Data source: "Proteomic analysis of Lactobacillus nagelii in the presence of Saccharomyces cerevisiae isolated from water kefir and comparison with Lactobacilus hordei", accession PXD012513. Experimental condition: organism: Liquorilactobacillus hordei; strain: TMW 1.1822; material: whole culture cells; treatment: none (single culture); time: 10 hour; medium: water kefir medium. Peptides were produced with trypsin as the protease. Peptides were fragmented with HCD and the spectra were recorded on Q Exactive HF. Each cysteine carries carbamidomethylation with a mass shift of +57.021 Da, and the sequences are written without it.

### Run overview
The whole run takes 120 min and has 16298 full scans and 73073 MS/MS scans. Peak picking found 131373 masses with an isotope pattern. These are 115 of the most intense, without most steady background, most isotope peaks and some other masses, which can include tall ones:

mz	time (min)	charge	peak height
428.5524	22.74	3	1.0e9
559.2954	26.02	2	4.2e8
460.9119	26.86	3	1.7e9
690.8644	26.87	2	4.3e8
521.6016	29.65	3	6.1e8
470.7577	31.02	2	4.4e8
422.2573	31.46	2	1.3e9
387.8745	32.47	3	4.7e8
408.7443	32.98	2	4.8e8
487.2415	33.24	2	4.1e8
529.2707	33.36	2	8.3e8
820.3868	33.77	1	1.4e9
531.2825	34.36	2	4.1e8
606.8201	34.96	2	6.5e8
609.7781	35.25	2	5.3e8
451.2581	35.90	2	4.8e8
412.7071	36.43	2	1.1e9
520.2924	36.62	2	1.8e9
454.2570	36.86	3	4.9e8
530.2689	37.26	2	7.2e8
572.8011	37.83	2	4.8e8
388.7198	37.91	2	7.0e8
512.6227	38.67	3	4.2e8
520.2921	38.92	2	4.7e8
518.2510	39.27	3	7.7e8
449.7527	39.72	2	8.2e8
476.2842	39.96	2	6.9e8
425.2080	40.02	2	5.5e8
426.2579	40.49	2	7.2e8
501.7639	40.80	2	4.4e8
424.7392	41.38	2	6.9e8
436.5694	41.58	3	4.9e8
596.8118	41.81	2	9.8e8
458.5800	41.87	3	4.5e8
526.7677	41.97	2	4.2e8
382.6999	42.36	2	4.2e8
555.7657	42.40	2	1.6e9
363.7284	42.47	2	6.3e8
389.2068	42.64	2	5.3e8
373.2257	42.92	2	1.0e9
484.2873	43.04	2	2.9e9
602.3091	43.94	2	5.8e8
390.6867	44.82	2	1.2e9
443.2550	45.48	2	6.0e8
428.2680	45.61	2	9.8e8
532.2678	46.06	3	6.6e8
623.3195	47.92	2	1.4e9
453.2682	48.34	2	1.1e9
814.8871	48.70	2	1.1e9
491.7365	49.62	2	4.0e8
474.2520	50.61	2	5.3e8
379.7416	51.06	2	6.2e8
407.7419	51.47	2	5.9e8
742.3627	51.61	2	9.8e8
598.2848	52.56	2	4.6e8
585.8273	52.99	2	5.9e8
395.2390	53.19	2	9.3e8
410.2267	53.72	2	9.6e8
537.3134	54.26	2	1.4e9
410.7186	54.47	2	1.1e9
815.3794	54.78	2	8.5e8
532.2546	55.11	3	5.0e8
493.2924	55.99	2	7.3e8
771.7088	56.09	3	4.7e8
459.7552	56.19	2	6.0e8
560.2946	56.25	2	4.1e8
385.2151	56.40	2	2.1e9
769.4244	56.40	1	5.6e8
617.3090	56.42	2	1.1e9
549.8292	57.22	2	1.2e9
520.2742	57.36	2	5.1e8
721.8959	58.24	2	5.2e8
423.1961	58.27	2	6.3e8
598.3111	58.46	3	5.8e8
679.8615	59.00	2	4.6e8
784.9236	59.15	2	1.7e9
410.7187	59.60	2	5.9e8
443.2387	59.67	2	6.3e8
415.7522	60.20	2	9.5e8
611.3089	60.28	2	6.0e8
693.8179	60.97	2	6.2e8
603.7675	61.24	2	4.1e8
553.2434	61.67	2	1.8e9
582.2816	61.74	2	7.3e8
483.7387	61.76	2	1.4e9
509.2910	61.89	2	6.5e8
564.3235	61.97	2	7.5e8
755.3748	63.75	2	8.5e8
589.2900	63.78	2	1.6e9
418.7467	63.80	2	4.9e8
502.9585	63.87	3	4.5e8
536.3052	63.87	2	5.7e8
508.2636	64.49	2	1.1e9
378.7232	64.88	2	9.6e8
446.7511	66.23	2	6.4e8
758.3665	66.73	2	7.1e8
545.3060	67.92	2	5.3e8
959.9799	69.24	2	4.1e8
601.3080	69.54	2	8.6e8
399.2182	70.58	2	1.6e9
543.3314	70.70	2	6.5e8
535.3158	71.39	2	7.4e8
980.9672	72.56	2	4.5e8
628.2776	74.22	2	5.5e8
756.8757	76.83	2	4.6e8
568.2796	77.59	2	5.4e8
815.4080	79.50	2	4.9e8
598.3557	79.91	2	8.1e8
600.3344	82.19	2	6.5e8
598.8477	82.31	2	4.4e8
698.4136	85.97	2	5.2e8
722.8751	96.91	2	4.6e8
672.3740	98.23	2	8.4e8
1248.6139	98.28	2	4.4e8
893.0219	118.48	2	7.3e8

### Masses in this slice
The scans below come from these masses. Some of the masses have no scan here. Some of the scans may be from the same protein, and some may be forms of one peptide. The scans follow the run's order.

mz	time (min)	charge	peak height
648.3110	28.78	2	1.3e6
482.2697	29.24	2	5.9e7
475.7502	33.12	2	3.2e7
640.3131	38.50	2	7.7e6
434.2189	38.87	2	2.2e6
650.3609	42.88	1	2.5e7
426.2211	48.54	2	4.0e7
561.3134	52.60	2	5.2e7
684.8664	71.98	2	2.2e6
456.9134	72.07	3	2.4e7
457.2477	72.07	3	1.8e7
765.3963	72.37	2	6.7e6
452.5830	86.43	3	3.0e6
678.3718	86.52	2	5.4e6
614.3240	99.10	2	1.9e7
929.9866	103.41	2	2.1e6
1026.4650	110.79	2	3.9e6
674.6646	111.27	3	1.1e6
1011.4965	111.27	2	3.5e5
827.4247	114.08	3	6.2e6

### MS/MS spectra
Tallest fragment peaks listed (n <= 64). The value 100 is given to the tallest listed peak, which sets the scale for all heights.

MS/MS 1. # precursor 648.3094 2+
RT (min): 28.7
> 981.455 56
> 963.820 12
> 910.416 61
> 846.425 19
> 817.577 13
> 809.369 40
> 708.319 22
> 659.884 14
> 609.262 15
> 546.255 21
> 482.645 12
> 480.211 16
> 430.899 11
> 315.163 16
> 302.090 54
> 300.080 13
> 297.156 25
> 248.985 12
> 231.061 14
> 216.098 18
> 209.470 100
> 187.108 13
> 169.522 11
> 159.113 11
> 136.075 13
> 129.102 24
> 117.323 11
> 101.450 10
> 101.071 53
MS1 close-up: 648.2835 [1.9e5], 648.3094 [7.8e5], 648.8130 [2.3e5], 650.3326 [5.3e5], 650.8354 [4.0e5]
Best match: VSQATTVEM(ox)ADK
Confidence: very high
From: S9 family serine peptidase (BSQ49_04755, A0A3Q8CLR4, Liquorilactobacillus hordei)
Matched peaks:
480.211 → y4
609.262 → y5 +E
708.319 → y6 +V
809.369 → y7 +T
910.416 → y8 +T
981.455 → y9 +A
187.108 → b2 +VS
315.163 → b3 +Q
129.102 → y1-H2O
546.255 → y10-H2O²⁺
297.156 → b3-H2O
159.113 → a2
216.098 → internal SQ
101.071 → immonium Q

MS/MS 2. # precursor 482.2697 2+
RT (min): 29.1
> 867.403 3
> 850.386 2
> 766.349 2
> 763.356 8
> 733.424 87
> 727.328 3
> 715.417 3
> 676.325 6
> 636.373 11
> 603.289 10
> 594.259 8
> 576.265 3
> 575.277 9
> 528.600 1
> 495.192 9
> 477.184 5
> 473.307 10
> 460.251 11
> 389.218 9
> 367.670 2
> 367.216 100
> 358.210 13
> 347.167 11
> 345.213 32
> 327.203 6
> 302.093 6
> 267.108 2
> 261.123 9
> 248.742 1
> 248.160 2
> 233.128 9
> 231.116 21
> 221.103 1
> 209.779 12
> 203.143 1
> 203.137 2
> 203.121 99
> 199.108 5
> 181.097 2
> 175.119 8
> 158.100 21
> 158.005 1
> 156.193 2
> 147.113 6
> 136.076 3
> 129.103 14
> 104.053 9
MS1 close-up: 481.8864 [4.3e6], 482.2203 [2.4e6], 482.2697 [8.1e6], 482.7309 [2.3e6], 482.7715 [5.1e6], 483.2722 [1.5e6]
Best match: MVPYKPTK
Confidence: very high
From: S9 family serine peptidase (BSQ49_04755, A0A3Q8CLR4, Liquorilactobacillus hordei)
Matched peaks:
147.113 → y1 +K
248.160 → y2 +T
345.213 → y3 +P
473.307 → y4 +K
636.373 → y5 +Y
733.424 → y6 +P
367.216 → y6²⁺
231.116 → b2 +MV
129.103 → y1-H2O
327.203 → y3-H2O
715.417 → y6-H2O
358.210 → y6-H2O²⁺
203.121 → a2
181.097 → internal PT-H2O
199.108 → internal PT
233.128 → internal PY-CO
261.123 → internal PY
389.218 → internal PYK
104.053 → immonium M
136.076 → immonium Y
Looks chimeric with: EHGGNVSSTDLGDR (3+), giving y1 175.119, b2 267.108, y3 347.167, y4 460.251, b5 495.192, y5 575.277, b6 594.259, y6 676.325, y7 763.356, y8 850.386

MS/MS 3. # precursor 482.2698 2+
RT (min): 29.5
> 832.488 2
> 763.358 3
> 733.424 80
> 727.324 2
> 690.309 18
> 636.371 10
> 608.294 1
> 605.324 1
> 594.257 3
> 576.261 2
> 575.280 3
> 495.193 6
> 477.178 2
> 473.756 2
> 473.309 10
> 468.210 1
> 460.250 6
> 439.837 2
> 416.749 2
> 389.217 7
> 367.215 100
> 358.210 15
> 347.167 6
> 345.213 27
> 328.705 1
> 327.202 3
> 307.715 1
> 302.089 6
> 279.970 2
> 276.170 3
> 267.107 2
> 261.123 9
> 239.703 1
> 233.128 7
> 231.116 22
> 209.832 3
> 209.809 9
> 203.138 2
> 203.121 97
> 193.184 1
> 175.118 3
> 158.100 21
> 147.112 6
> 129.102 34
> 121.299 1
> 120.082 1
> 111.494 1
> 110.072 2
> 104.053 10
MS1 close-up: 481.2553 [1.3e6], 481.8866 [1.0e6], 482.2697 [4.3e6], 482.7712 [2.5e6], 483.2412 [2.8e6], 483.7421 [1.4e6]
Same precursor as scan 2 and at about the same time. Shared peaks include scan 2's b2, y1, y3, y4, y5, y6 and y6²⁺.
Best match: MVPYKPTK
Confidence: very high
From: S9 family serine peptidase (BSQ49_04755, A0A3Q8CLR4, Liquorilactobacillus hordei)
Matched peaks:
147.112 → y1 +K
345.213 → y3 +PT
473.309 → y4 +K
636.371 → y5 +Y
733.424 → y6 +P
367.215 → y6²⁺
832.488 → y7 +V
416.749 → y7²⁺
231.116 → b2 +MV
129.102 → y1-H2O
327.202 → y3-H2O
358.210 → y6-H2O²⁺
203.121 → a2
473.756 → prec-NH3²⁺
233.128 → internal PY-CO
261.123 → internal PY
389.217 → internal PYK
104.053 → immonium M
Looks chimeric with: EHGGNVSSTDLGDR (3+), giving y1 175.118, b2 267.107, y3 347.167, y4 460.250, b5 495.193, y5 575.280, y7 763.358

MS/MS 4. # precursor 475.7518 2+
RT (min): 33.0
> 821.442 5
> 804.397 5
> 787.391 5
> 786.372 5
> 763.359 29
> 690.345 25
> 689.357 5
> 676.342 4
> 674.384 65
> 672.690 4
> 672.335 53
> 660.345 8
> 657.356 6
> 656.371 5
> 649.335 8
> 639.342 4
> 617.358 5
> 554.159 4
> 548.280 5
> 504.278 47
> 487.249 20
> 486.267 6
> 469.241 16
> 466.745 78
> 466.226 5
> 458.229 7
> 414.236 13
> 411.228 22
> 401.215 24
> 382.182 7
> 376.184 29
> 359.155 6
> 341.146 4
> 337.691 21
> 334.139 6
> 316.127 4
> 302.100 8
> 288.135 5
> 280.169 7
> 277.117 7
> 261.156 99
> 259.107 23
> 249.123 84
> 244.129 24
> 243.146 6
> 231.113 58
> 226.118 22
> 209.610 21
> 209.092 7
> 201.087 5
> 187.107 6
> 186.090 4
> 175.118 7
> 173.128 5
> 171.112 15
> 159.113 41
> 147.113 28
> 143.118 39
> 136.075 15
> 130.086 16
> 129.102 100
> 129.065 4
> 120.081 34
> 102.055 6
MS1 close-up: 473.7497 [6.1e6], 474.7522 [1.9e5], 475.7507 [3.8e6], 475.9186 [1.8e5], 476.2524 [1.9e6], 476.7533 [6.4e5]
Best match: EFGIKDNK
Confidence: very high
From: S9 family serine peptidase (BSQ49_04755, A0A3Q8CLR4, Liquorilactobacillus hordei)
Matched peaks:
147.113 → y1 +K
261.156 → y2 +N
376.184 → y3 +D
504.278 → y4 +K
617.358 → y5 +I
674.384 → y6 +G
337.691 → y6²⁺
821.442 → y7 +F
411.228 → y7²⁺
277.117 → b2 +EF
334.139 → b3 +G
690.345 → b6 +IKD
804.397 → b7 +N
129.102 → y1-H2O
130.086 → y1-NH3
243.146 → y2-H2O
244.129 → y2-NH3
359.155 → y3-NH3
486.267 → y4-H2O
487.249 → y4-NH3
656.371 → y6-H2O
657.356 → y6-NH3
259.107 → b2-H2O
316.127 → b3-H2O
672.335 → b6-H2O
786.372 → b7-H2O
102.055 → a1
249.123 → a2
466.745 → prec-H2O²⁺
143.118 → internal GI-CO
171.112 → internal GI
414.236 → internal GIKD
120.081 → immonium F

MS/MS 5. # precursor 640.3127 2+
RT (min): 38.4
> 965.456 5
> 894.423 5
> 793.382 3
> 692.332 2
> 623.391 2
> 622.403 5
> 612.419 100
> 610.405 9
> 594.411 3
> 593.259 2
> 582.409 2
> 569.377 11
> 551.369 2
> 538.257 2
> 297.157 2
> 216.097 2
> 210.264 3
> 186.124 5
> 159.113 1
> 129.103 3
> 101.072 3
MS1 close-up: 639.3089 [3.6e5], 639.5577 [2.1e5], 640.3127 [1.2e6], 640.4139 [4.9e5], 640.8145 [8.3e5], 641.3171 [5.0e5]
Compared with scan 1, this peptide measures about 15.99 Da lighter. Shifted by that mass: that scan's y5 to 593.259, y6 to 692.332, y7 to 793.382, y8 to 894.423, y9 to 965.456.
Best match: VSQATTVEMADK
Confidence: high
From: S9 family serine peptidase (BSQ49_04755, A0A3Q8CLR4, Liquorilactobacillus hordei)
Matched peaks:
593.259 → y5
692.332 → y6 +V
793.382 → y7 +T
894.423 → y8 +T
965.456 → y9 +A
129.103 → y1-H2O
538.257 → y10-H2O²⁺
297.157 → b3-H2O
159.113 → a2
101.072 → immonium Q

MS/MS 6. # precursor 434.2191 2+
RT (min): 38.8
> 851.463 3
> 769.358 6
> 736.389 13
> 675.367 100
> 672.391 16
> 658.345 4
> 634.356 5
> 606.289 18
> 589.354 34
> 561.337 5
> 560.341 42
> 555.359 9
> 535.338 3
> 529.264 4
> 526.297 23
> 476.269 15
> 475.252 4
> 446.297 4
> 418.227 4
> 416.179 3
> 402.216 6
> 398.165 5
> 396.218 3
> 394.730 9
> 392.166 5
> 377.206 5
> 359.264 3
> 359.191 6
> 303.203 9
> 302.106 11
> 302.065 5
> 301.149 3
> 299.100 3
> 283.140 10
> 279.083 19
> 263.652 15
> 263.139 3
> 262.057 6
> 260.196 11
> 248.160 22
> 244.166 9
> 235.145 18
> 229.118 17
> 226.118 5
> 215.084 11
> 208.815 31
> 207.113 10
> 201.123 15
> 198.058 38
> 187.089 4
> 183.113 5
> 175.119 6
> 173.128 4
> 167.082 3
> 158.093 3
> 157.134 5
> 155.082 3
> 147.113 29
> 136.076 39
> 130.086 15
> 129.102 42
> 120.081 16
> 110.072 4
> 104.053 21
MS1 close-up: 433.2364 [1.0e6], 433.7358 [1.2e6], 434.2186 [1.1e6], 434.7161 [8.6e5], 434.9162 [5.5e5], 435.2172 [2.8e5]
Best match: MM(ox)IVETK
Confidence: high
From: S9 family serine peptidase (BSQ49_04755, A0A3Q8CLR4, Liquorilactobacillus hordei)
Matched peaks:
147.113 → y1 +K
248.160 → y2 +T
377.206 → y3 +E
476.269 → y4 +V
589.354 → y5 +I
736.389 → y6 +M(ox)
279.083 → b2 +MM(ox)
392.166 → b3 +I
129.102 → y1-H2O
130.086 → y1-NH3
359.191 → y3-H2O
672.391 → y6-CH4SO
215.084 → b2-CH4SO
104.053 → immonium M

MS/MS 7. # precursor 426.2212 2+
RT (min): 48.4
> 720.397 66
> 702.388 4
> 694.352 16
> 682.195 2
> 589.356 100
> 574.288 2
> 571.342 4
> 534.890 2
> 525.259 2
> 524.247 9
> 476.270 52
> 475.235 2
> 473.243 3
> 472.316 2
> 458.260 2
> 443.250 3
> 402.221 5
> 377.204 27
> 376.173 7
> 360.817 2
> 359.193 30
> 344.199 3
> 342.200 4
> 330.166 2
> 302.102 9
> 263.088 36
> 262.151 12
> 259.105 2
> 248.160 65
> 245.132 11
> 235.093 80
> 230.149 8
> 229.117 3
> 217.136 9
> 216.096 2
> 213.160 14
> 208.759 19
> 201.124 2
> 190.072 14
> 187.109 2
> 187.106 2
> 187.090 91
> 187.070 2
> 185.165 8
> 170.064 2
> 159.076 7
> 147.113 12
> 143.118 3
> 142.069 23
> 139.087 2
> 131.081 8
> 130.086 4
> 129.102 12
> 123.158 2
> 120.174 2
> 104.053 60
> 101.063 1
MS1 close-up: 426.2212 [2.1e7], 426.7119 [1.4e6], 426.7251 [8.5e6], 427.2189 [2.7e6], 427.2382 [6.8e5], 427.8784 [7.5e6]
Against scan 6, the neutral mass is about 16.00 Da lighter. Shared peaks include scan 6's y1, y2, y3, y4 and y5. Shifted by that mass: that scan's b2 to 263.088, b3 to 376.173, y6 to 720.397.
Best match: MMIVETK
Confidence: very high
From: S9 family serine peptidase (BSQ49_04755, A0A3Q8CLR4, Liquorilactobacillus hordei)
Matched peaks:
147.113 → y1 +K
248.160 → y2 +T
377.204 → y3 +E
476.270 → y4 +V
589.356 → y5 +I
720.397 → y6 +M
263.088 → b2 +MM
376.173 → b3 +I
129.102 → y1-H2O
130.086 → y1-NH3
230.149 → y2-H2O
359.193 → y3-H2O
458.260 → y4-H2O
571.342 → y5-H2O
702.388 → y6-H2O
235.093 → a2
185.165 → internal IV-CO
201.124 → internal VE-CO
213.160 → internal IV
217.136 → internal MI-CO
229.117 → internal VE
245.132 → internal MI
330.166 → internal VET
342.200 → internal IVE
344.199 → internal MIV
443.250 → internal IVET
473.243 → internal MIVE
104.053 → immonium M

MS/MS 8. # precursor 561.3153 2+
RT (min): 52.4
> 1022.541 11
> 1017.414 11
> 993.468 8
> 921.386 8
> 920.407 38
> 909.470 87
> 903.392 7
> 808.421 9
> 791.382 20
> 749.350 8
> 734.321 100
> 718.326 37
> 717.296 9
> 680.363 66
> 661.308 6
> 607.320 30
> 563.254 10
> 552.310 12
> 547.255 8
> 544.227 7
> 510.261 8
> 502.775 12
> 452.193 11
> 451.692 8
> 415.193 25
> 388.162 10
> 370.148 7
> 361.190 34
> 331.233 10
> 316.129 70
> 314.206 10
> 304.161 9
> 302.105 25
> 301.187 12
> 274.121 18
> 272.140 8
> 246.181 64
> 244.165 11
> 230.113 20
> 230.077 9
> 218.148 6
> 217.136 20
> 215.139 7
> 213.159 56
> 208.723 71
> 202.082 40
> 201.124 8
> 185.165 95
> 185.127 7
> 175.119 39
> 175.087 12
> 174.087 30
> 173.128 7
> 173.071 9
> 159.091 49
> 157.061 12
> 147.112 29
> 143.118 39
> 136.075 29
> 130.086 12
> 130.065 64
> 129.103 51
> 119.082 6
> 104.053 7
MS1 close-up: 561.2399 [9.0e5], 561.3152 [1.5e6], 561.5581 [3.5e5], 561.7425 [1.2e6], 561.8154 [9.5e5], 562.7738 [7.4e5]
Best match: VLTQGYEIAK
Confidence: very high
From: S9 family serine peptidase (BSQ49_04755, A0A3Q8CLR4, Liquorilactobacillus hordei)
Matched peaks:
147.112 → y1 +K
218.148 → y2 +A
331.233 → y3 +I
680.363 → y6 +GYE
808.421 → y7 +Q
909.470 → y8 +T
1022.541 → y9 +L
213.159 → b2 +VL
314.206 → b3 +T
791.382 → b7
129.103 → y1-H2O
130.086 → y1-NH3
201.124 → y2-NH3
502.775 → y9-H2O²⁺
185.165 → a2
552.310 → prec-H2O²⁺
136.075 → immonium Y

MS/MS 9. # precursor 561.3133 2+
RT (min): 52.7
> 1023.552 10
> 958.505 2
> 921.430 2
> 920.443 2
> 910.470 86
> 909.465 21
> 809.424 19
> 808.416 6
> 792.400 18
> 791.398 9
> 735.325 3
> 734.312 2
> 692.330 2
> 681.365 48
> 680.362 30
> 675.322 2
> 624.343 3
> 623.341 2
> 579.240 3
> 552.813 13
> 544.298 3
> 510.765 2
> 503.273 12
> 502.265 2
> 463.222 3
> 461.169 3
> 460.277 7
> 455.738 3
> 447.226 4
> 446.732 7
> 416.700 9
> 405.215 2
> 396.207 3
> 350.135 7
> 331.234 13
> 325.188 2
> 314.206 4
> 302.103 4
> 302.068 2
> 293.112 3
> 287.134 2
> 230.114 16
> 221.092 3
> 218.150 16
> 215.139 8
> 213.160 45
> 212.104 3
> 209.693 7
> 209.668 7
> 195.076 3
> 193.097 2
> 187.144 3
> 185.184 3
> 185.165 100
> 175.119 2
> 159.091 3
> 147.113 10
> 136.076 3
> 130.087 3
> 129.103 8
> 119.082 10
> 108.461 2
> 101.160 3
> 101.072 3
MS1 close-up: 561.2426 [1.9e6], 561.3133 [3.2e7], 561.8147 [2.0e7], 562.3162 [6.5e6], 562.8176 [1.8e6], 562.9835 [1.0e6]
The same precursor as scan 8 and at about the same time. Recurring here: scan 8's b3, b7, y1, y2, y3, y6, y7 and y8.
Best match: VLTQGYEIAK
Confidence: very high
From: S9 family serine peptidase (BSQ49_04755, A0A3Q8CLR4, Liquorilactobacillus hordei)
Matched peaks:
147.113 → y1 +K
218.150 → y2 +A
331.234 → y3 +I
460.277 → y4 +E
623.341 → y5 +Y
680.362 → y6 +G
808.416 → y7 +Q
909.465 → y8 +T
213.160 → b2 +VL
314.206 → b3 +T
791.398 → b7
129.103 → y1-H2O
130.087 → y1-NH3
185.165 → a2
187.144 → internal LT-CO
193.097 → internal GY-CO
212.104 → internal TQ-H2O
215.139 → internal LT
221.092 → internal GY
230.114 → internal TQ
287.134 → internal TQG
293.112 → internal YE
350.135 → internal GYE
463.222 → internal GYEI
101.072 → immonium Q
136.076 → immonium Y

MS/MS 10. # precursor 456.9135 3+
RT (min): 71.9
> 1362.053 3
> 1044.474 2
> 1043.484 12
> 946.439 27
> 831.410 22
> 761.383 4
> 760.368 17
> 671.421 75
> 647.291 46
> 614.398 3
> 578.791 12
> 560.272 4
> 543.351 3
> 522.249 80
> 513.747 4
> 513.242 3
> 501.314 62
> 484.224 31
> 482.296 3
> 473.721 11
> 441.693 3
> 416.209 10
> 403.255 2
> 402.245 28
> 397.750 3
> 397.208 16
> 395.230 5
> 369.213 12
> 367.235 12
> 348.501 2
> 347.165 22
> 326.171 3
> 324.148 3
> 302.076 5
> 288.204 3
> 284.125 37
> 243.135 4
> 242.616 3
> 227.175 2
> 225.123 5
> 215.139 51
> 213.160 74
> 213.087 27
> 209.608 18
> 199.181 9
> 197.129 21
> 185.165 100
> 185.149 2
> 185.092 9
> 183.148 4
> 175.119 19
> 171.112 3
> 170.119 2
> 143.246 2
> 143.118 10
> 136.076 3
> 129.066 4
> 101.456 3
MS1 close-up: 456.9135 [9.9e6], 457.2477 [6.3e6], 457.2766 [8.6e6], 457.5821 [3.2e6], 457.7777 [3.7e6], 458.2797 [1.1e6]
Best match: VILPDALYHGDR
Confidence: very high
From: S9 family serine peptidase (BSQ49_04755, A0A3Q8CLR4, Liquorilactobacillus hordei)
Matched peaks:
175.119 → y1 +R
347.165 → y3 +GD
484.224 → y4 +H
242.616 → y4²⁺
647.291 → y5 +Y
324.148 → y5²⁺
760.368 → y6 +L
831.410 → y7 +A
416.209 → y7²⁺
946.439 → y8 +D
473.721 → y8²⁺
1043.484 → y9 +P
522.249 → y9²⁺
348.501 → y9³⁺
578.791 → y10²⁺ +L
213.160 → b2 +VI
513.242 → y9-H2O²⁺
185.165 → a2
185.092 → internal PD-CO
199.181 → internal IL-CO
213.087 → internal PD
227.175 → internal IL
284.125 → internal PDA
326.171 → internal LPD
397.208 → internal LPDA
560.272 → internal PDALY
136.076 → immonium Y
513.747 → y9-H2O²⁺+i
Looks chimeric with: EIGLVNIR (2+), giving b2 243.135, y2 288.204, y3 402.245, y4 501.314, y5 614.398, y6 671.421

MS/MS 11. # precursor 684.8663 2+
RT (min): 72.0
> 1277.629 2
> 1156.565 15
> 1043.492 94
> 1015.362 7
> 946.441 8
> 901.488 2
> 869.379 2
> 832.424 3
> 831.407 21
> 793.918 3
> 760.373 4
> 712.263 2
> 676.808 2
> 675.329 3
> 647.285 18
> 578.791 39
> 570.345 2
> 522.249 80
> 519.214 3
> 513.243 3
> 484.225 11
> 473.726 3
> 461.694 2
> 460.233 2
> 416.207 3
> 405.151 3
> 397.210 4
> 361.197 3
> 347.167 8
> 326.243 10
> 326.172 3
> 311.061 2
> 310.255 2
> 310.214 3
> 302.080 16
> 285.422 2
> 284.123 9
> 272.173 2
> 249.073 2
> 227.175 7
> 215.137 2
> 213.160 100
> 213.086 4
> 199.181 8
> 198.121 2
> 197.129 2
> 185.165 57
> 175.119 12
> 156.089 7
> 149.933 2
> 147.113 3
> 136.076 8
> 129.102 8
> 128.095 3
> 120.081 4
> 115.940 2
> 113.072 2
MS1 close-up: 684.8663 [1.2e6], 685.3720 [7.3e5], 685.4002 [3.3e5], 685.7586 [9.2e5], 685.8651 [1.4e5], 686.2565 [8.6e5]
Same neutral mass as scan 10, at another charge and at about the same time. Shared peaks include that scan's y6, y7, y7²⁺, y8, y8²⁺, y9, y9²⁺ and y10²⁺.
Best match: VILPDALYHGDR
Confidence: very high
From: S9 family serine peptidase (BSQ49_04755, A0A3Q8CLR4, Liquorilactobacillus hordei)
Matched peaks:
175.119 → y1 +R
347.167 → y3 +GD
484.225 → y4 +H
647.285 → y5 +Y
760.373 → y6 +L
831.407 → y7 +A
416.207 → y7²⁺
946.441 → y8 +D
473.726 → y8²⁺
1043.492 → y9 +P
522.249 → y9²⁺
1156.565 → y10 +L
578.791 → y10²⁺
213.160 → b2 +VI
326.243 → b3 +L
513.243 → y9-H2O²⁺
185.165 → a2
199.181 → internal IL-CO
213.086 → internal PD
227.175 → internal IL
284.123 → internal PDA
326.172 → internal LPD
397.210 → internal LPDA
136.076 → immonium Y

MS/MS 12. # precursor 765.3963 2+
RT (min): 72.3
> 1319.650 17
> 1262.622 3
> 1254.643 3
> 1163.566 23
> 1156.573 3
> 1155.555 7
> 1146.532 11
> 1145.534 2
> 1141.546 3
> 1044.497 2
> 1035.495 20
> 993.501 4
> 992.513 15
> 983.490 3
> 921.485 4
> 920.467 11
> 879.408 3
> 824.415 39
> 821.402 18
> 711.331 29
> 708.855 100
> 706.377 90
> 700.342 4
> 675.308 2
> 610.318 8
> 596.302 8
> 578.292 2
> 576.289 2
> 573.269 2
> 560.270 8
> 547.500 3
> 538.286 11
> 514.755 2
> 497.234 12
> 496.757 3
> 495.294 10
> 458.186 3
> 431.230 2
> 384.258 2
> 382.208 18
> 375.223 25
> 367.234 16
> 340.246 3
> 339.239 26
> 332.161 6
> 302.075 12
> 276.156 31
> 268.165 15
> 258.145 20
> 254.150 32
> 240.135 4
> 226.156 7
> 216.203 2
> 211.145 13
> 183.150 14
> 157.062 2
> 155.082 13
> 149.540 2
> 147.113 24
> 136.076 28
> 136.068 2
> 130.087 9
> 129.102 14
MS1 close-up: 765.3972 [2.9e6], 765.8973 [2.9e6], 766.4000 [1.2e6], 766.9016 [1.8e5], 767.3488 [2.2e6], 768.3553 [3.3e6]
Best match: IPGVQDVDPAYVEK
Confidence: very high
From: S9 family serine peptidase (BSQ49_04755, A0A3Q8CLR4, Liquorilactobacillus hordei)
Matched peaks:
147.113 → y1 +K
276.156 → y2 +E
375.223 → y3 +V
538.286 → y4 +Y
706.377 → y6 +PA
821.402 → y7 +D
920.467 → y8 +V
1035.495 → y9 +D
1163.566 → y10 +Q
1262.622 → y11 +V
1319.650 → y12 +G
708.855 → y13²⁺ +P
211.145 → b2 +IP
268.165 → b3 +G
367.234 → b4 +V
495.294 → b5 +Q
610.318 → b6 +D
824.415 → b8 +VD
921.485 → b9 +P
992.513 → b10 +A
1155.555 → b11 +Y
1254.643 → b12 +V
129.102 → y1-H2O
130.087 → y1-NH3
258.145 → y2-H2O
1145.534 → y10-H2O
1146.532 → y10-NH3
573.269 → y10-H2O²⁺
700.342 → y13-NH3²⁺
183.150 → a2
339.239 → a4
155.082 → internal PG
254.150 → internal PGV
332.161 → internal PAY
382.208 → internal PGVQ
431.230 → internal PAYV
458.186 → internal QDVD
497.234 → internal PGVQD
560.270 → internal PAYVE
596.302 → internal PGVQDV
136.076 → immonium Y

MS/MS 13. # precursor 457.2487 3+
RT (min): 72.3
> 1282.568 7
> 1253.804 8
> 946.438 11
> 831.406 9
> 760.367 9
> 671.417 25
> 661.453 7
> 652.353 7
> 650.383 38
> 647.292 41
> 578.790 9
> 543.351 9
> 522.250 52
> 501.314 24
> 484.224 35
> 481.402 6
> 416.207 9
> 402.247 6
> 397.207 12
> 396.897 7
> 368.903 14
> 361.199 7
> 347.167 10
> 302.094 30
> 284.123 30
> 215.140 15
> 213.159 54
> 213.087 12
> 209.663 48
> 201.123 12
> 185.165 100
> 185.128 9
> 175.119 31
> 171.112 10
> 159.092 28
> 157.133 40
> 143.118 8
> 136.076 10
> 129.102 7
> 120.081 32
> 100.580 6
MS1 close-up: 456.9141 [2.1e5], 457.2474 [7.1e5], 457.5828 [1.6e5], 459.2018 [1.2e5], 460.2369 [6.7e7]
Best match: VILPDALYHGDR with an M+1 precursor
Confidence: very high
From: S9 family serine peptidase (BSQ49_04755, A0A3Q8CLR4, Liquorilactobacillus hordei)
Matched peaks:
175.119 → y1 +R
347.167 → y3 +GD
484.224 → y4 +H
647.292 → y5 +Y
760.367 → y6 +L
831.406 → y7 +A
416.207 → y7²⁺
946.438 → y8 +D
522.250 → y9²⁺ +P
578.790 → y10²⁺ +L
213.159 → b2 +VI
185.165 → a2
157.133 → internal AL-CO
185.128 → internal AL
213.087 → internal PD
284.123 → internal PDA
397.207 → internal LPDA
136.076 → immonium Y

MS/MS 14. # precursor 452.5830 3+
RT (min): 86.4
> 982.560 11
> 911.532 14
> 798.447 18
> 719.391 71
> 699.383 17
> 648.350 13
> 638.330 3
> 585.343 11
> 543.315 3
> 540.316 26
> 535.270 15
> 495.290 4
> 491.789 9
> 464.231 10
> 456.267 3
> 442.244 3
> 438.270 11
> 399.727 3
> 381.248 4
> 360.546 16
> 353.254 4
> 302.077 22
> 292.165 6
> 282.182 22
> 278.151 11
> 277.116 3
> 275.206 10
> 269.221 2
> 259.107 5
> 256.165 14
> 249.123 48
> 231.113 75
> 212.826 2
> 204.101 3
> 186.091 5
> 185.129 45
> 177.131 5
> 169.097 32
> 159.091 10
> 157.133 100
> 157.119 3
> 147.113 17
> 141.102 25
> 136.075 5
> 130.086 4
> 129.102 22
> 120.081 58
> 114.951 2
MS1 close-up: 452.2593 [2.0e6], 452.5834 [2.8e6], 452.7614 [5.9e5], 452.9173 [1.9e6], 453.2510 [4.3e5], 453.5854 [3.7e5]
Best match: EFPALVNFYKK
Confidence: very high
From: S9 family serine peptidase (BSQ49_04755, A0A3Q8CLR4, Liquorilactobacillus hordei)
Matched peaks:
147.113 → y1 +K
275.206 → y2 +K
438.270 → y3 +Y
585.343 → y4 +F
699.383 → y5 +N
798.447 → y6 +V
399.727 → y6²⁺
911.532 → y7 +L
456.267 → y7²⁺
982.560 → y8 +A
491.789 → y8²⁺
540.316 → y9²⁺ +P
360.546 → y9³⁺
277.116 → b2 +EF
129.102 → y1-H2O
130.086 → y1-NH3
259.107 → b2-H2O
249.123 → a2
282.182 → internal PAL
381.248 → internal PALV
495.290 → internal PALVN
120.081 → immonium F
136.075 → immonium Y
Looks chimeric with: ALALAWMK (2+), giving b2 185.129, b3 256.165, y2 278.151, y3 464.231, y4 535.270, y5 648.350, y6 719.391

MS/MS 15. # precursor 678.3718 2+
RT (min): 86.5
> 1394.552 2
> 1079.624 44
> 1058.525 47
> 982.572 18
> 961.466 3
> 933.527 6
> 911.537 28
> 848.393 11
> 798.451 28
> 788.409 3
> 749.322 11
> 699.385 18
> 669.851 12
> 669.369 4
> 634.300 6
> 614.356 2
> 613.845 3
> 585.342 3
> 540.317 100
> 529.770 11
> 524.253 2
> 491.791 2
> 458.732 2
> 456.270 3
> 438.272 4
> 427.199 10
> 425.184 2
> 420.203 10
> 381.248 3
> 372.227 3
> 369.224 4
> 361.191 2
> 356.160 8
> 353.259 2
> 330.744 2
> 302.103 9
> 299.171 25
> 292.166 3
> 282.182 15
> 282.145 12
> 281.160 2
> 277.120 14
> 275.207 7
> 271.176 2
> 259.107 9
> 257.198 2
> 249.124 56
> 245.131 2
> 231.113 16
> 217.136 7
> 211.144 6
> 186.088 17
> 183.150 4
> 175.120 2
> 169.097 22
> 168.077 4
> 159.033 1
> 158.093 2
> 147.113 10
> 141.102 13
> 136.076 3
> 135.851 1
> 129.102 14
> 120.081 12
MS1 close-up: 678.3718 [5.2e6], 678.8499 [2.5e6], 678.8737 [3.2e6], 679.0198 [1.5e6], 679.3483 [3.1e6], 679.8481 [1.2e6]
Same neutral mass as scan 14, in a different charge state and at about the same time. Recurring here: scan 14's y4, y5, y6, y7, y7²⁺, y8, y8²⁺ and y9²⁺.
Best match: EFPALVNFYKK
Confidence: very high
From: S9 family serine peptidase (BSQ49_04755, A0A3Q8CLR4, Liquorilactobacillus hordei)
Matched peaks:
147.113 → y1 +K
275.207 → y2 +K
438.272 → y3 +Y
585.342 → y4 +F
699.385 → y5 +N
798.451 → y6 +V
911.537 → y7 +L
456.270 → y7²⁺
982.572 → y8 +A
491.791 → y8²⁺
1079.624 → y9 +P
540.317 → y9²⁺
613.845 → y10²⁺ +F
277.120 → b2 +EF
129.102 → y1-H2O
257.198 → y2-H2O
259.107 → b2-H2O
356.160 → b3-H2O
427.199 → b4-H2O
249.124 → a2
669.369 → prec-H2O²⁺
669.851 → prec-NH3²⁺
141.102 → internal PA-CO
169.097 → internal PA
245.131 → internal FP
282.182 → internal PAL
292.166 → internal YK
361.191 → internal VNF
381.248 → internal PALV
425.184 → internal NFY
524.253 → internal VNFY
120.081 → immonium F
136.076 → immonium Y

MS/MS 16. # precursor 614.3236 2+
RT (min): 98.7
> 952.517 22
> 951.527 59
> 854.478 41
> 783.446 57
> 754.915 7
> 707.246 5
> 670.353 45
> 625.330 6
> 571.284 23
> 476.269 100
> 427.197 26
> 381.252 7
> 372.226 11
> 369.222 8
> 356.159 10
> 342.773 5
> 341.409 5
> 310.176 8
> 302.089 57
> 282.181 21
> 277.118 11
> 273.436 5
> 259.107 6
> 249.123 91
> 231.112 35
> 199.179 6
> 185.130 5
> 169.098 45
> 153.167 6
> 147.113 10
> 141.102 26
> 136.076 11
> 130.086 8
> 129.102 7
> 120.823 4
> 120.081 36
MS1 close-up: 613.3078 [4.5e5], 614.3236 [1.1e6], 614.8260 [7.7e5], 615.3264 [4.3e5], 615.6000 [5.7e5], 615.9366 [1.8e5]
Compared with scan 14, the neutral mass is about 128.09 Da lighter. Recurring here: scan 14's b2 and y1. Shifted by that mass: scan 14's y3 to 310.176 (y2 here), y5 to 571.284 (y4 here), y6 to 670.353 (y5 here), y7 to 783.446 (y6 here), y8 to 854.478 (y7 here).
Best match: EFPALVNFYK
Confidence: very high
From: S9 family serine peptidase (BSQ49_04755, A0A3Q8CLR4, Liquorilactobacillus hordei)
Matched peaks:
147.113 → y1 +K
310.176 → y2 +Y
571.284 → y4 +NF
670.353 → y5 +V
783.446 → y6 +L
854.478 → y7 +A
951.527 → y8 +P
476.269 → y8²⁺
277.118 → b2 +EF
129.102 → y1-H2O
130.086 → y1-NH3
259.107 → b2-H2O
356.159 → b3-H2O
427.197 → b4-H2O
249.123 → a2
141.102 → internal PA-CO
169.098 → internal PA
185.130 → internal AL
282.181 → internal PAL
381.252 → internal PALV
120.081 → immonium F
136.076 → immonium Y

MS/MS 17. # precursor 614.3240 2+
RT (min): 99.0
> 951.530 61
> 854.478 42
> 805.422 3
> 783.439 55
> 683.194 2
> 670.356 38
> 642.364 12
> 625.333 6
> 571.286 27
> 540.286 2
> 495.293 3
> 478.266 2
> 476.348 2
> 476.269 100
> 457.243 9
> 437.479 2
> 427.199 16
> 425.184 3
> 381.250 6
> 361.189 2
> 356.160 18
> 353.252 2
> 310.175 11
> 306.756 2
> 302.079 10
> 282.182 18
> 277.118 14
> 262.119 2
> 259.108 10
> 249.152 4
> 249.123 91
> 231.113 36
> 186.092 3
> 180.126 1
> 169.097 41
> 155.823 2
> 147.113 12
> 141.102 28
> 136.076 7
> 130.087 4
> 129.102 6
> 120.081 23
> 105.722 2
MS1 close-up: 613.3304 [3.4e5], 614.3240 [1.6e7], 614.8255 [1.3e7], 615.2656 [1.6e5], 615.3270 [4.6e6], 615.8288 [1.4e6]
The same precursor as scan 16 and at about the same time. The peaks in common include scan 16's y1, y2, y4, y5, y6, y7, y8 and y8²⁺.
Best match: EFPALVNFYK
Confidence: very high
From: S9 family serine peptidase (BSQ49_04755, A0A3Q8CLR4, Liquorilactobacillus hordei)
Matched peaks:
147.113 → y1 +K
310.175 → y2 +Y
457.243 → y3 +F
571.286 → y4 +N
670.356 → y5 +V
783.439 → y6 +L
854.478 → y7 +A
951.530 → y8 +P
476.269 → y8²⁺
277.118 → b2 +EF
129.102 → y1-H2O
130.087 → y1-NH3
259.108 → b2-H2O
356.160 → b3-H2O
427.199 → b4-H2O
540.286 → b5-H2O
249.123 → a2
141.102 → internal PA-CO
169.097 → internal PA
262.119 → internal NF
282.182 → internal PAL
361.189 → internal VNF
381.250 → internal PALV
425.184 → internal NFY
495.293 → internal PALVN
642.364 → internal PALVNF
120.081 → immonium F
136.076 → immonium Y

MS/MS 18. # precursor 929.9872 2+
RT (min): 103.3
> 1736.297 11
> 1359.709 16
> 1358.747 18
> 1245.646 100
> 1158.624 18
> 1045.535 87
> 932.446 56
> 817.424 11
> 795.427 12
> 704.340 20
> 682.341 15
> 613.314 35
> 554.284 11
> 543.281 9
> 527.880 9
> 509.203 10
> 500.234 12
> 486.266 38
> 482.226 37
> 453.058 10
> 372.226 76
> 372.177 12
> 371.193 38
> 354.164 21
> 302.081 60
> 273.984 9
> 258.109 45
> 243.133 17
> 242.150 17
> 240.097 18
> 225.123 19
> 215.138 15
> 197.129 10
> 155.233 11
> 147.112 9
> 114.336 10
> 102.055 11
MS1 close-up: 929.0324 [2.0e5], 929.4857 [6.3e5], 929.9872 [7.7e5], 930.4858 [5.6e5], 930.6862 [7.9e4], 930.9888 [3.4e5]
Best match: ELEQLSIIDLSMNPQK with an M+1 precursor
Confidence: very high
From: S9 family serine peptidase (BSQ49_04755, A0A3Q8CLR4, Liquorilactobacillus hordei)
Matched peaks:
147.112 → y1 +K
372.226 → y3 +PQ
486.266 → y4 +N
704.340 → y6 +SM
817.424 → y7 +L
932.446 → y8 +D
1045.535 → y9 +I
1158.624 → y10 +I
1245.646 → y11 +S
1358.747 → y12 +L
243.133 → b2 +EL
372.177 → b3 +E
500.234 → b4 +Q
613.314 → b5 +L
225.123 → b2-H2O
354.164 → b3-H2O
482.226 → b4-H2O
682.341 → b6-H2O
795.427 → b7-H2O
102.055 → a1
215.138 → a2
240.097 → internal EQ-H2O
242.150 → internal QL
258.109 → internal EQ
371.193 → internal LEQ

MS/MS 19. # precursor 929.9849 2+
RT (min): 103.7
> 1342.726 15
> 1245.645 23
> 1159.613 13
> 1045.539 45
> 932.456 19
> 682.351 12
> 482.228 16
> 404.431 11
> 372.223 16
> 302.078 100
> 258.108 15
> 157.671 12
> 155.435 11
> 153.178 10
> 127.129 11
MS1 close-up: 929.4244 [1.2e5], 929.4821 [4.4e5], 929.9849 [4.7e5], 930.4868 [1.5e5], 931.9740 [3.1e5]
Best match: ELEQLSIIDLSMNPQK with an M+1 precursor
Confidence: high
From: S9 family serine peptidase (BSQ49_04755, A0A3Q8CLR4, Liquorilactobacillus hordei)
Matched peaks:
372.223 → y3 +PQK
932.456 → y8
1045.539 → y9 +I
1245.645 → y11 +SI
482.228 → b4-H2O
682.351 → b6-H2O

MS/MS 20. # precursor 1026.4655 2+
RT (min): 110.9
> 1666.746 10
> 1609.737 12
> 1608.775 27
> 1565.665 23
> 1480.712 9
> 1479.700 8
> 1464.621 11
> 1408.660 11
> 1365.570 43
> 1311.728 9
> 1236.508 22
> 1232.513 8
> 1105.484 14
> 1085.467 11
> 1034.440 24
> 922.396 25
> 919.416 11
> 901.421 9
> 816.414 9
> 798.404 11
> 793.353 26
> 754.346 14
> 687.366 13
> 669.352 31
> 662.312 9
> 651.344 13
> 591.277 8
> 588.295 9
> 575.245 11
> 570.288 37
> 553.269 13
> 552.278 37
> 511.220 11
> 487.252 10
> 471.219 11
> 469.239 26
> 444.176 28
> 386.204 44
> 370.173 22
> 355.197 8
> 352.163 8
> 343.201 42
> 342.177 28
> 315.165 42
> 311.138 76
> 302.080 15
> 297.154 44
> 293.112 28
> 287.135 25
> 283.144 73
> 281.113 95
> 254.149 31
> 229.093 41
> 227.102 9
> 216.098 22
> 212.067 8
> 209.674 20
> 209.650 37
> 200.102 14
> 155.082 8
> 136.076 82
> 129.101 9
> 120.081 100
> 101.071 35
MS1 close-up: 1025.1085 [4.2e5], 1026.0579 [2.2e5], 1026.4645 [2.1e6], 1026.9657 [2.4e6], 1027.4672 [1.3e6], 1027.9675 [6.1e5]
Relative to scan 5, this peptide measures about 772.31 Da heavier. Moved by the same mass: that scan's y5 to 1365.570 (y11 here), y6 to 1464.621 (y12 here), y7 to 1565.665 (y13 here), y8 to 1666.746 (y14 here).
Best match: VSQATTVEMADKFAEYFD
Confidence: very high
From: S9 family serine peptidase (BSQ49_04755, A0A3Q8CLR4, Liquorilactobacillus hordei)
Matched peaks:
281.113 → y2 +FD
444.176 → y3 +Y
919.416 → y7
1034.440 → y8 +D
1105.484 → y9 +A
1236.508 → y10 +M
1365.570 → y11 +E
1464.621 → y12 +V
1565.665 → y13 +T
1666.746 → y14 +T
315.165 → b3 +VSQ
386.204 → b4 +A
487.252 → b5 +T
588.295 → b6 +T
687.366 → b7 +V
816.414 → b8 +E
1408.660 → b13
1479.700 → b14 +A
1608.775 → b15 +E
901.421 → y7-H2O
297.154 → b3-H2O
469.239 → b5-H2O
570.288 → b6-H2O
669.352 → b7-H2O
798.404 → b8-H2O
200.102 → internal QA
216.098 → internal SQ
283.144 → internal YF-CO
287.135 → internal SQA
293.112 → internal EY
311.138 → internal YF
511.220 → internal FAEY
101.071 → immonium Q
120.081 → immonium F
136.076 → immonium Y
1480.712 → b14+i

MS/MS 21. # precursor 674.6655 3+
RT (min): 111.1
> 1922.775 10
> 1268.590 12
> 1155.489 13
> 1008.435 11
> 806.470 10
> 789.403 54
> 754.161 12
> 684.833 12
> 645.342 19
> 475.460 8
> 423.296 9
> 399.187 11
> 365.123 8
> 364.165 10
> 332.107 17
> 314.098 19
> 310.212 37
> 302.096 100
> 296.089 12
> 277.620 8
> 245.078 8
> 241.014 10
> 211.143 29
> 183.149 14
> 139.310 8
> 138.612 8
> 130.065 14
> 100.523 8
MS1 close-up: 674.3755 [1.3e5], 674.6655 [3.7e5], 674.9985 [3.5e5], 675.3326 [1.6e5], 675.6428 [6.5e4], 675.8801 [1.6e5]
Best match: EDSLPLVIFYHGWTGCK
Confidence: high
From: S9 family serine peptidase (BSQ49_04755, A0A3Q8CLR4, Liquorilactobacillus hordei)
Matched peaks:
364.165 → y3 +GCK
1008.435 → y8
1155.489 → y9 +F
1268.590 → y10 +I
789.403 → y13²⁺ +PLV
245.078 → b2 +ED
332.107 → b3 +S
314.098 → b3-H2O
310.212 → internal PLV
423.296 → internal LPLV

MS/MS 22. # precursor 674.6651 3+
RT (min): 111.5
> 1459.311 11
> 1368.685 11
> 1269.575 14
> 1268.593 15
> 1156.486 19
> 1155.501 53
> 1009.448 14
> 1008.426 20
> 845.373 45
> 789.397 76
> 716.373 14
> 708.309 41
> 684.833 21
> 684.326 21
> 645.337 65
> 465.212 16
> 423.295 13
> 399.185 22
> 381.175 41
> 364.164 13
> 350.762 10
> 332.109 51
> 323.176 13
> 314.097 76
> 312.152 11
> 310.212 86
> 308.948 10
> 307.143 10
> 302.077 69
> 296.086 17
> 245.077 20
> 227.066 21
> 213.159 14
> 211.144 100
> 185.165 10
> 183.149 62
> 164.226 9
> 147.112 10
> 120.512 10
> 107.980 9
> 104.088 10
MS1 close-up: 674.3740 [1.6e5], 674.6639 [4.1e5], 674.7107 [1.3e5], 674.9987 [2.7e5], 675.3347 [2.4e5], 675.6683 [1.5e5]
The same precursor as scan 21 and at about the same time. Recurring here: scan 21's b2, b3, y3, y8, y9, y10 and y13²⁺.
Best match: EDSLPLVIFYHGWTGCK
Confidence: very high
From: S9 family serine peptidase (BSQ49_04755, A0A3Q8CLR4, Liquorilactobacillus hordei)
Matched peaks:
147.112 → y1 +K
307.143 → y2 +C
364.164 → y3 +G
465.212 → y4 +T
708.309 → y6 +GW
845.373 → y7 +H
1008.426 → y8 +Y
1155.501 → y9 +F
1268.593 → y10 +I
684.326 → y11²⁺ +V
789.397 → y13²⁺ +PL
245.077 → b2 +ED
332.109 → b3 +S
227.066 → b2-H2O
314.097 → b3-H2O
183.149 → internal LP-CO
185.165 → internal LV-CO
211.144 → internal LP
213.159 → internal LV
310.212 → internal PLV
423.295 → internal LPLV
684.833 → y11²⁺+i

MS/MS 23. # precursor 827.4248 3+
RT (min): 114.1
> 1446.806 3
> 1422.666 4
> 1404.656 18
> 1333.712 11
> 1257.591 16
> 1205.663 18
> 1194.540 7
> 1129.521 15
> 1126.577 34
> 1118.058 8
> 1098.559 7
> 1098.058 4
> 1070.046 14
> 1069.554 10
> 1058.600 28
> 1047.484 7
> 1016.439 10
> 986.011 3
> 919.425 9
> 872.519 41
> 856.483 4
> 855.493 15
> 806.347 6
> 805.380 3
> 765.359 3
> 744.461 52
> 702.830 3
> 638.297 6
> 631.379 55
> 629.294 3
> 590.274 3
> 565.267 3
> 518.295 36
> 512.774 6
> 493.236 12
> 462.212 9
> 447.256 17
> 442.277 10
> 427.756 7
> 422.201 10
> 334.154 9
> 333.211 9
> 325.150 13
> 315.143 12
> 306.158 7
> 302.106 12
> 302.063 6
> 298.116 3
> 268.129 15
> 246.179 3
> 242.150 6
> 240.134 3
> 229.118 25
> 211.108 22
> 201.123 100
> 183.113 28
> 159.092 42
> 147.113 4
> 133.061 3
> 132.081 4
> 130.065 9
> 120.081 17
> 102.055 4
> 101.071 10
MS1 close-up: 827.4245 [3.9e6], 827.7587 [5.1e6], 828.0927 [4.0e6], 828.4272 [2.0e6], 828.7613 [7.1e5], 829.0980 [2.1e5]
Best match: EVGGPAEEHQIQFWQIIANSVK
Confidence: very high
From: S9 family serine peptidase (BSQ49_04755, A0A3Q8CLR4, Liquorilactobacillus hordei)
Matched peaks:
147.113 → y1 +K
246.179 → y2 +V
333.211 → y3 +S
447.256 → y4 +N
518.295 → y5 +A
631.379 → y6 +I
744.461 → y7 +I
872.519 → y8 +Q
1058.600 → y9 +W
1205.663 → y10 +F
1333.712 → y11 +Q
1446.806 → y12 +I
1069.554 → y18²⁺
1098.058 → y19²⁺ +G
1126.577 → y20²⁺ +G
229.118 → b2 +EV
638.297 → b12²⁺
1422.666 → b13 +F
1118.058 → b20²⁺
855.493 → y8-NH3
427.756 → y8-H2O²⁺
211.108 → b2-H2O
268.129 → b3-H2O
325.150 → b4-H2O
422.201 → b5-H2O
493.236 → b6-H2O
1016.439 → b10-H2O
1129.521 → b11-H2O
565.267 → b11-H2O²⁺
1257.591 → b12-H2O
629.294 → b12-H2O²⁺
1404.656 → b13-H2O
702.830 → b13-H2O²⁺
102.055 → a1
201.123 → a2
242.150 → internal QI
306.158 → internal FW-CO
315.143 → internal WQ
334.154 → internal FW
462.212 → internal QFW
590.274 → internal QFWQ
101.071 → immonium Q
120.081 → immonium F
159.092 → immonium W
1070.046 → y18²⁺+i
1098.559 → y19²⁺+i

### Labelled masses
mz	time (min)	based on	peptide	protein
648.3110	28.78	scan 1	VSQATTVEM(ox)ADK	S9 family serine peptidase (A0A3Q8CLR4)
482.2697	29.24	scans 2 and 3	MVPYKPTK	S9 family serine peptidase (A0A3Q8CLR4)
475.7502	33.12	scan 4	EFGIKDNK	S9 family serine peptidase (A0A3Q8CLR4)
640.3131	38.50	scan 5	VSQATTVEMADK	S9 family serine peptidase (A0A3Q8CLR4)
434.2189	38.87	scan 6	MM(ox)IVETK	S9 family serine peptidase (A0A3Q8CLR4)
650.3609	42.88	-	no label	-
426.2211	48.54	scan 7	MMIVETK	S9 family serine peptidase (A0A3Q8CLR4)
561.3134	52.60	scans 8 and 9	VLTQGYEIAK	S9 family serine peptidase (A0A3Q8CLR4)
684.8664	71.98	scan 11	VILPDALYHGDR	S9 family serine peptidase (A0A3Q8CLR4)
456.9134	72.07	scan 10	VILPDALYHGDR	S9 family serine peptidase (A0A3Q8CLR4)
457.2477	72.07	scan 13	VILPDALYHGDR with an M+1 precursor	S9 family serine peptidase (A0A3Q8CLR4)
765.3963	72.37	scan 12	IPGVQDVDPAYVEK	S9 family serine peptidase (A0A3Q8CLR4)
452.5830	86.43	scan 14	EFPALVNFYKK	S9 family serine peptidase (A0A3Q8CLR4)
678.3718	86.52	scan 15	EFPALVNFYKK	S9 family serine peptidase (A0A3Q8CLR4)
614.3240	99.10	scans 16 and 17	EFPALVNFYK	S9 family serine peptidase (A0A3Q8CLR4)
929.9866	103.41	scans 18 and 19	ELEQLSIIDLSMNPQK with an M+1 precursor	S9 family serine peptidase (A0A3Q8CLR4)
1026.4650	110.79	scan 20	VSQATTVEMADKFAEYFD	S9 family serine peptidase (A0A3Q8CLR4)
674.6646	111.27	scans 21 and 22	EDSLPLVIFYHGWTGCK	S9 family serine peptidase (A0A3Q8CLR4)
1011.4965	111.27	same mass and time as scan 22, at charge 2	EDSLPLVIFYHGWTGCK	S9 family serine peptidase (A0A3Q8CLR4)
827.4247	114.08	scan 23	EVGGPAEEHQIQFWQIIANSVK	S9 family serine peptidase (A0A3Q8CLR4)

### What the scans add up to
- Scans 1, 2, 3, 4, 5, 6, 7, 8, 9, 10, 11, 12, 13, 14, 15, 16, 17, 18, 19, 20, 21, 22 and 23: 13 peptides of S9 family serine peptidase (BSQ49_04755, A0A3Q8CLR4, Liquorilactobacillus hordei). These scans cover residues 1-7, 24-40, 43-52, 57-109, 155-184, 200-207 and 234-251 of its 251 residues.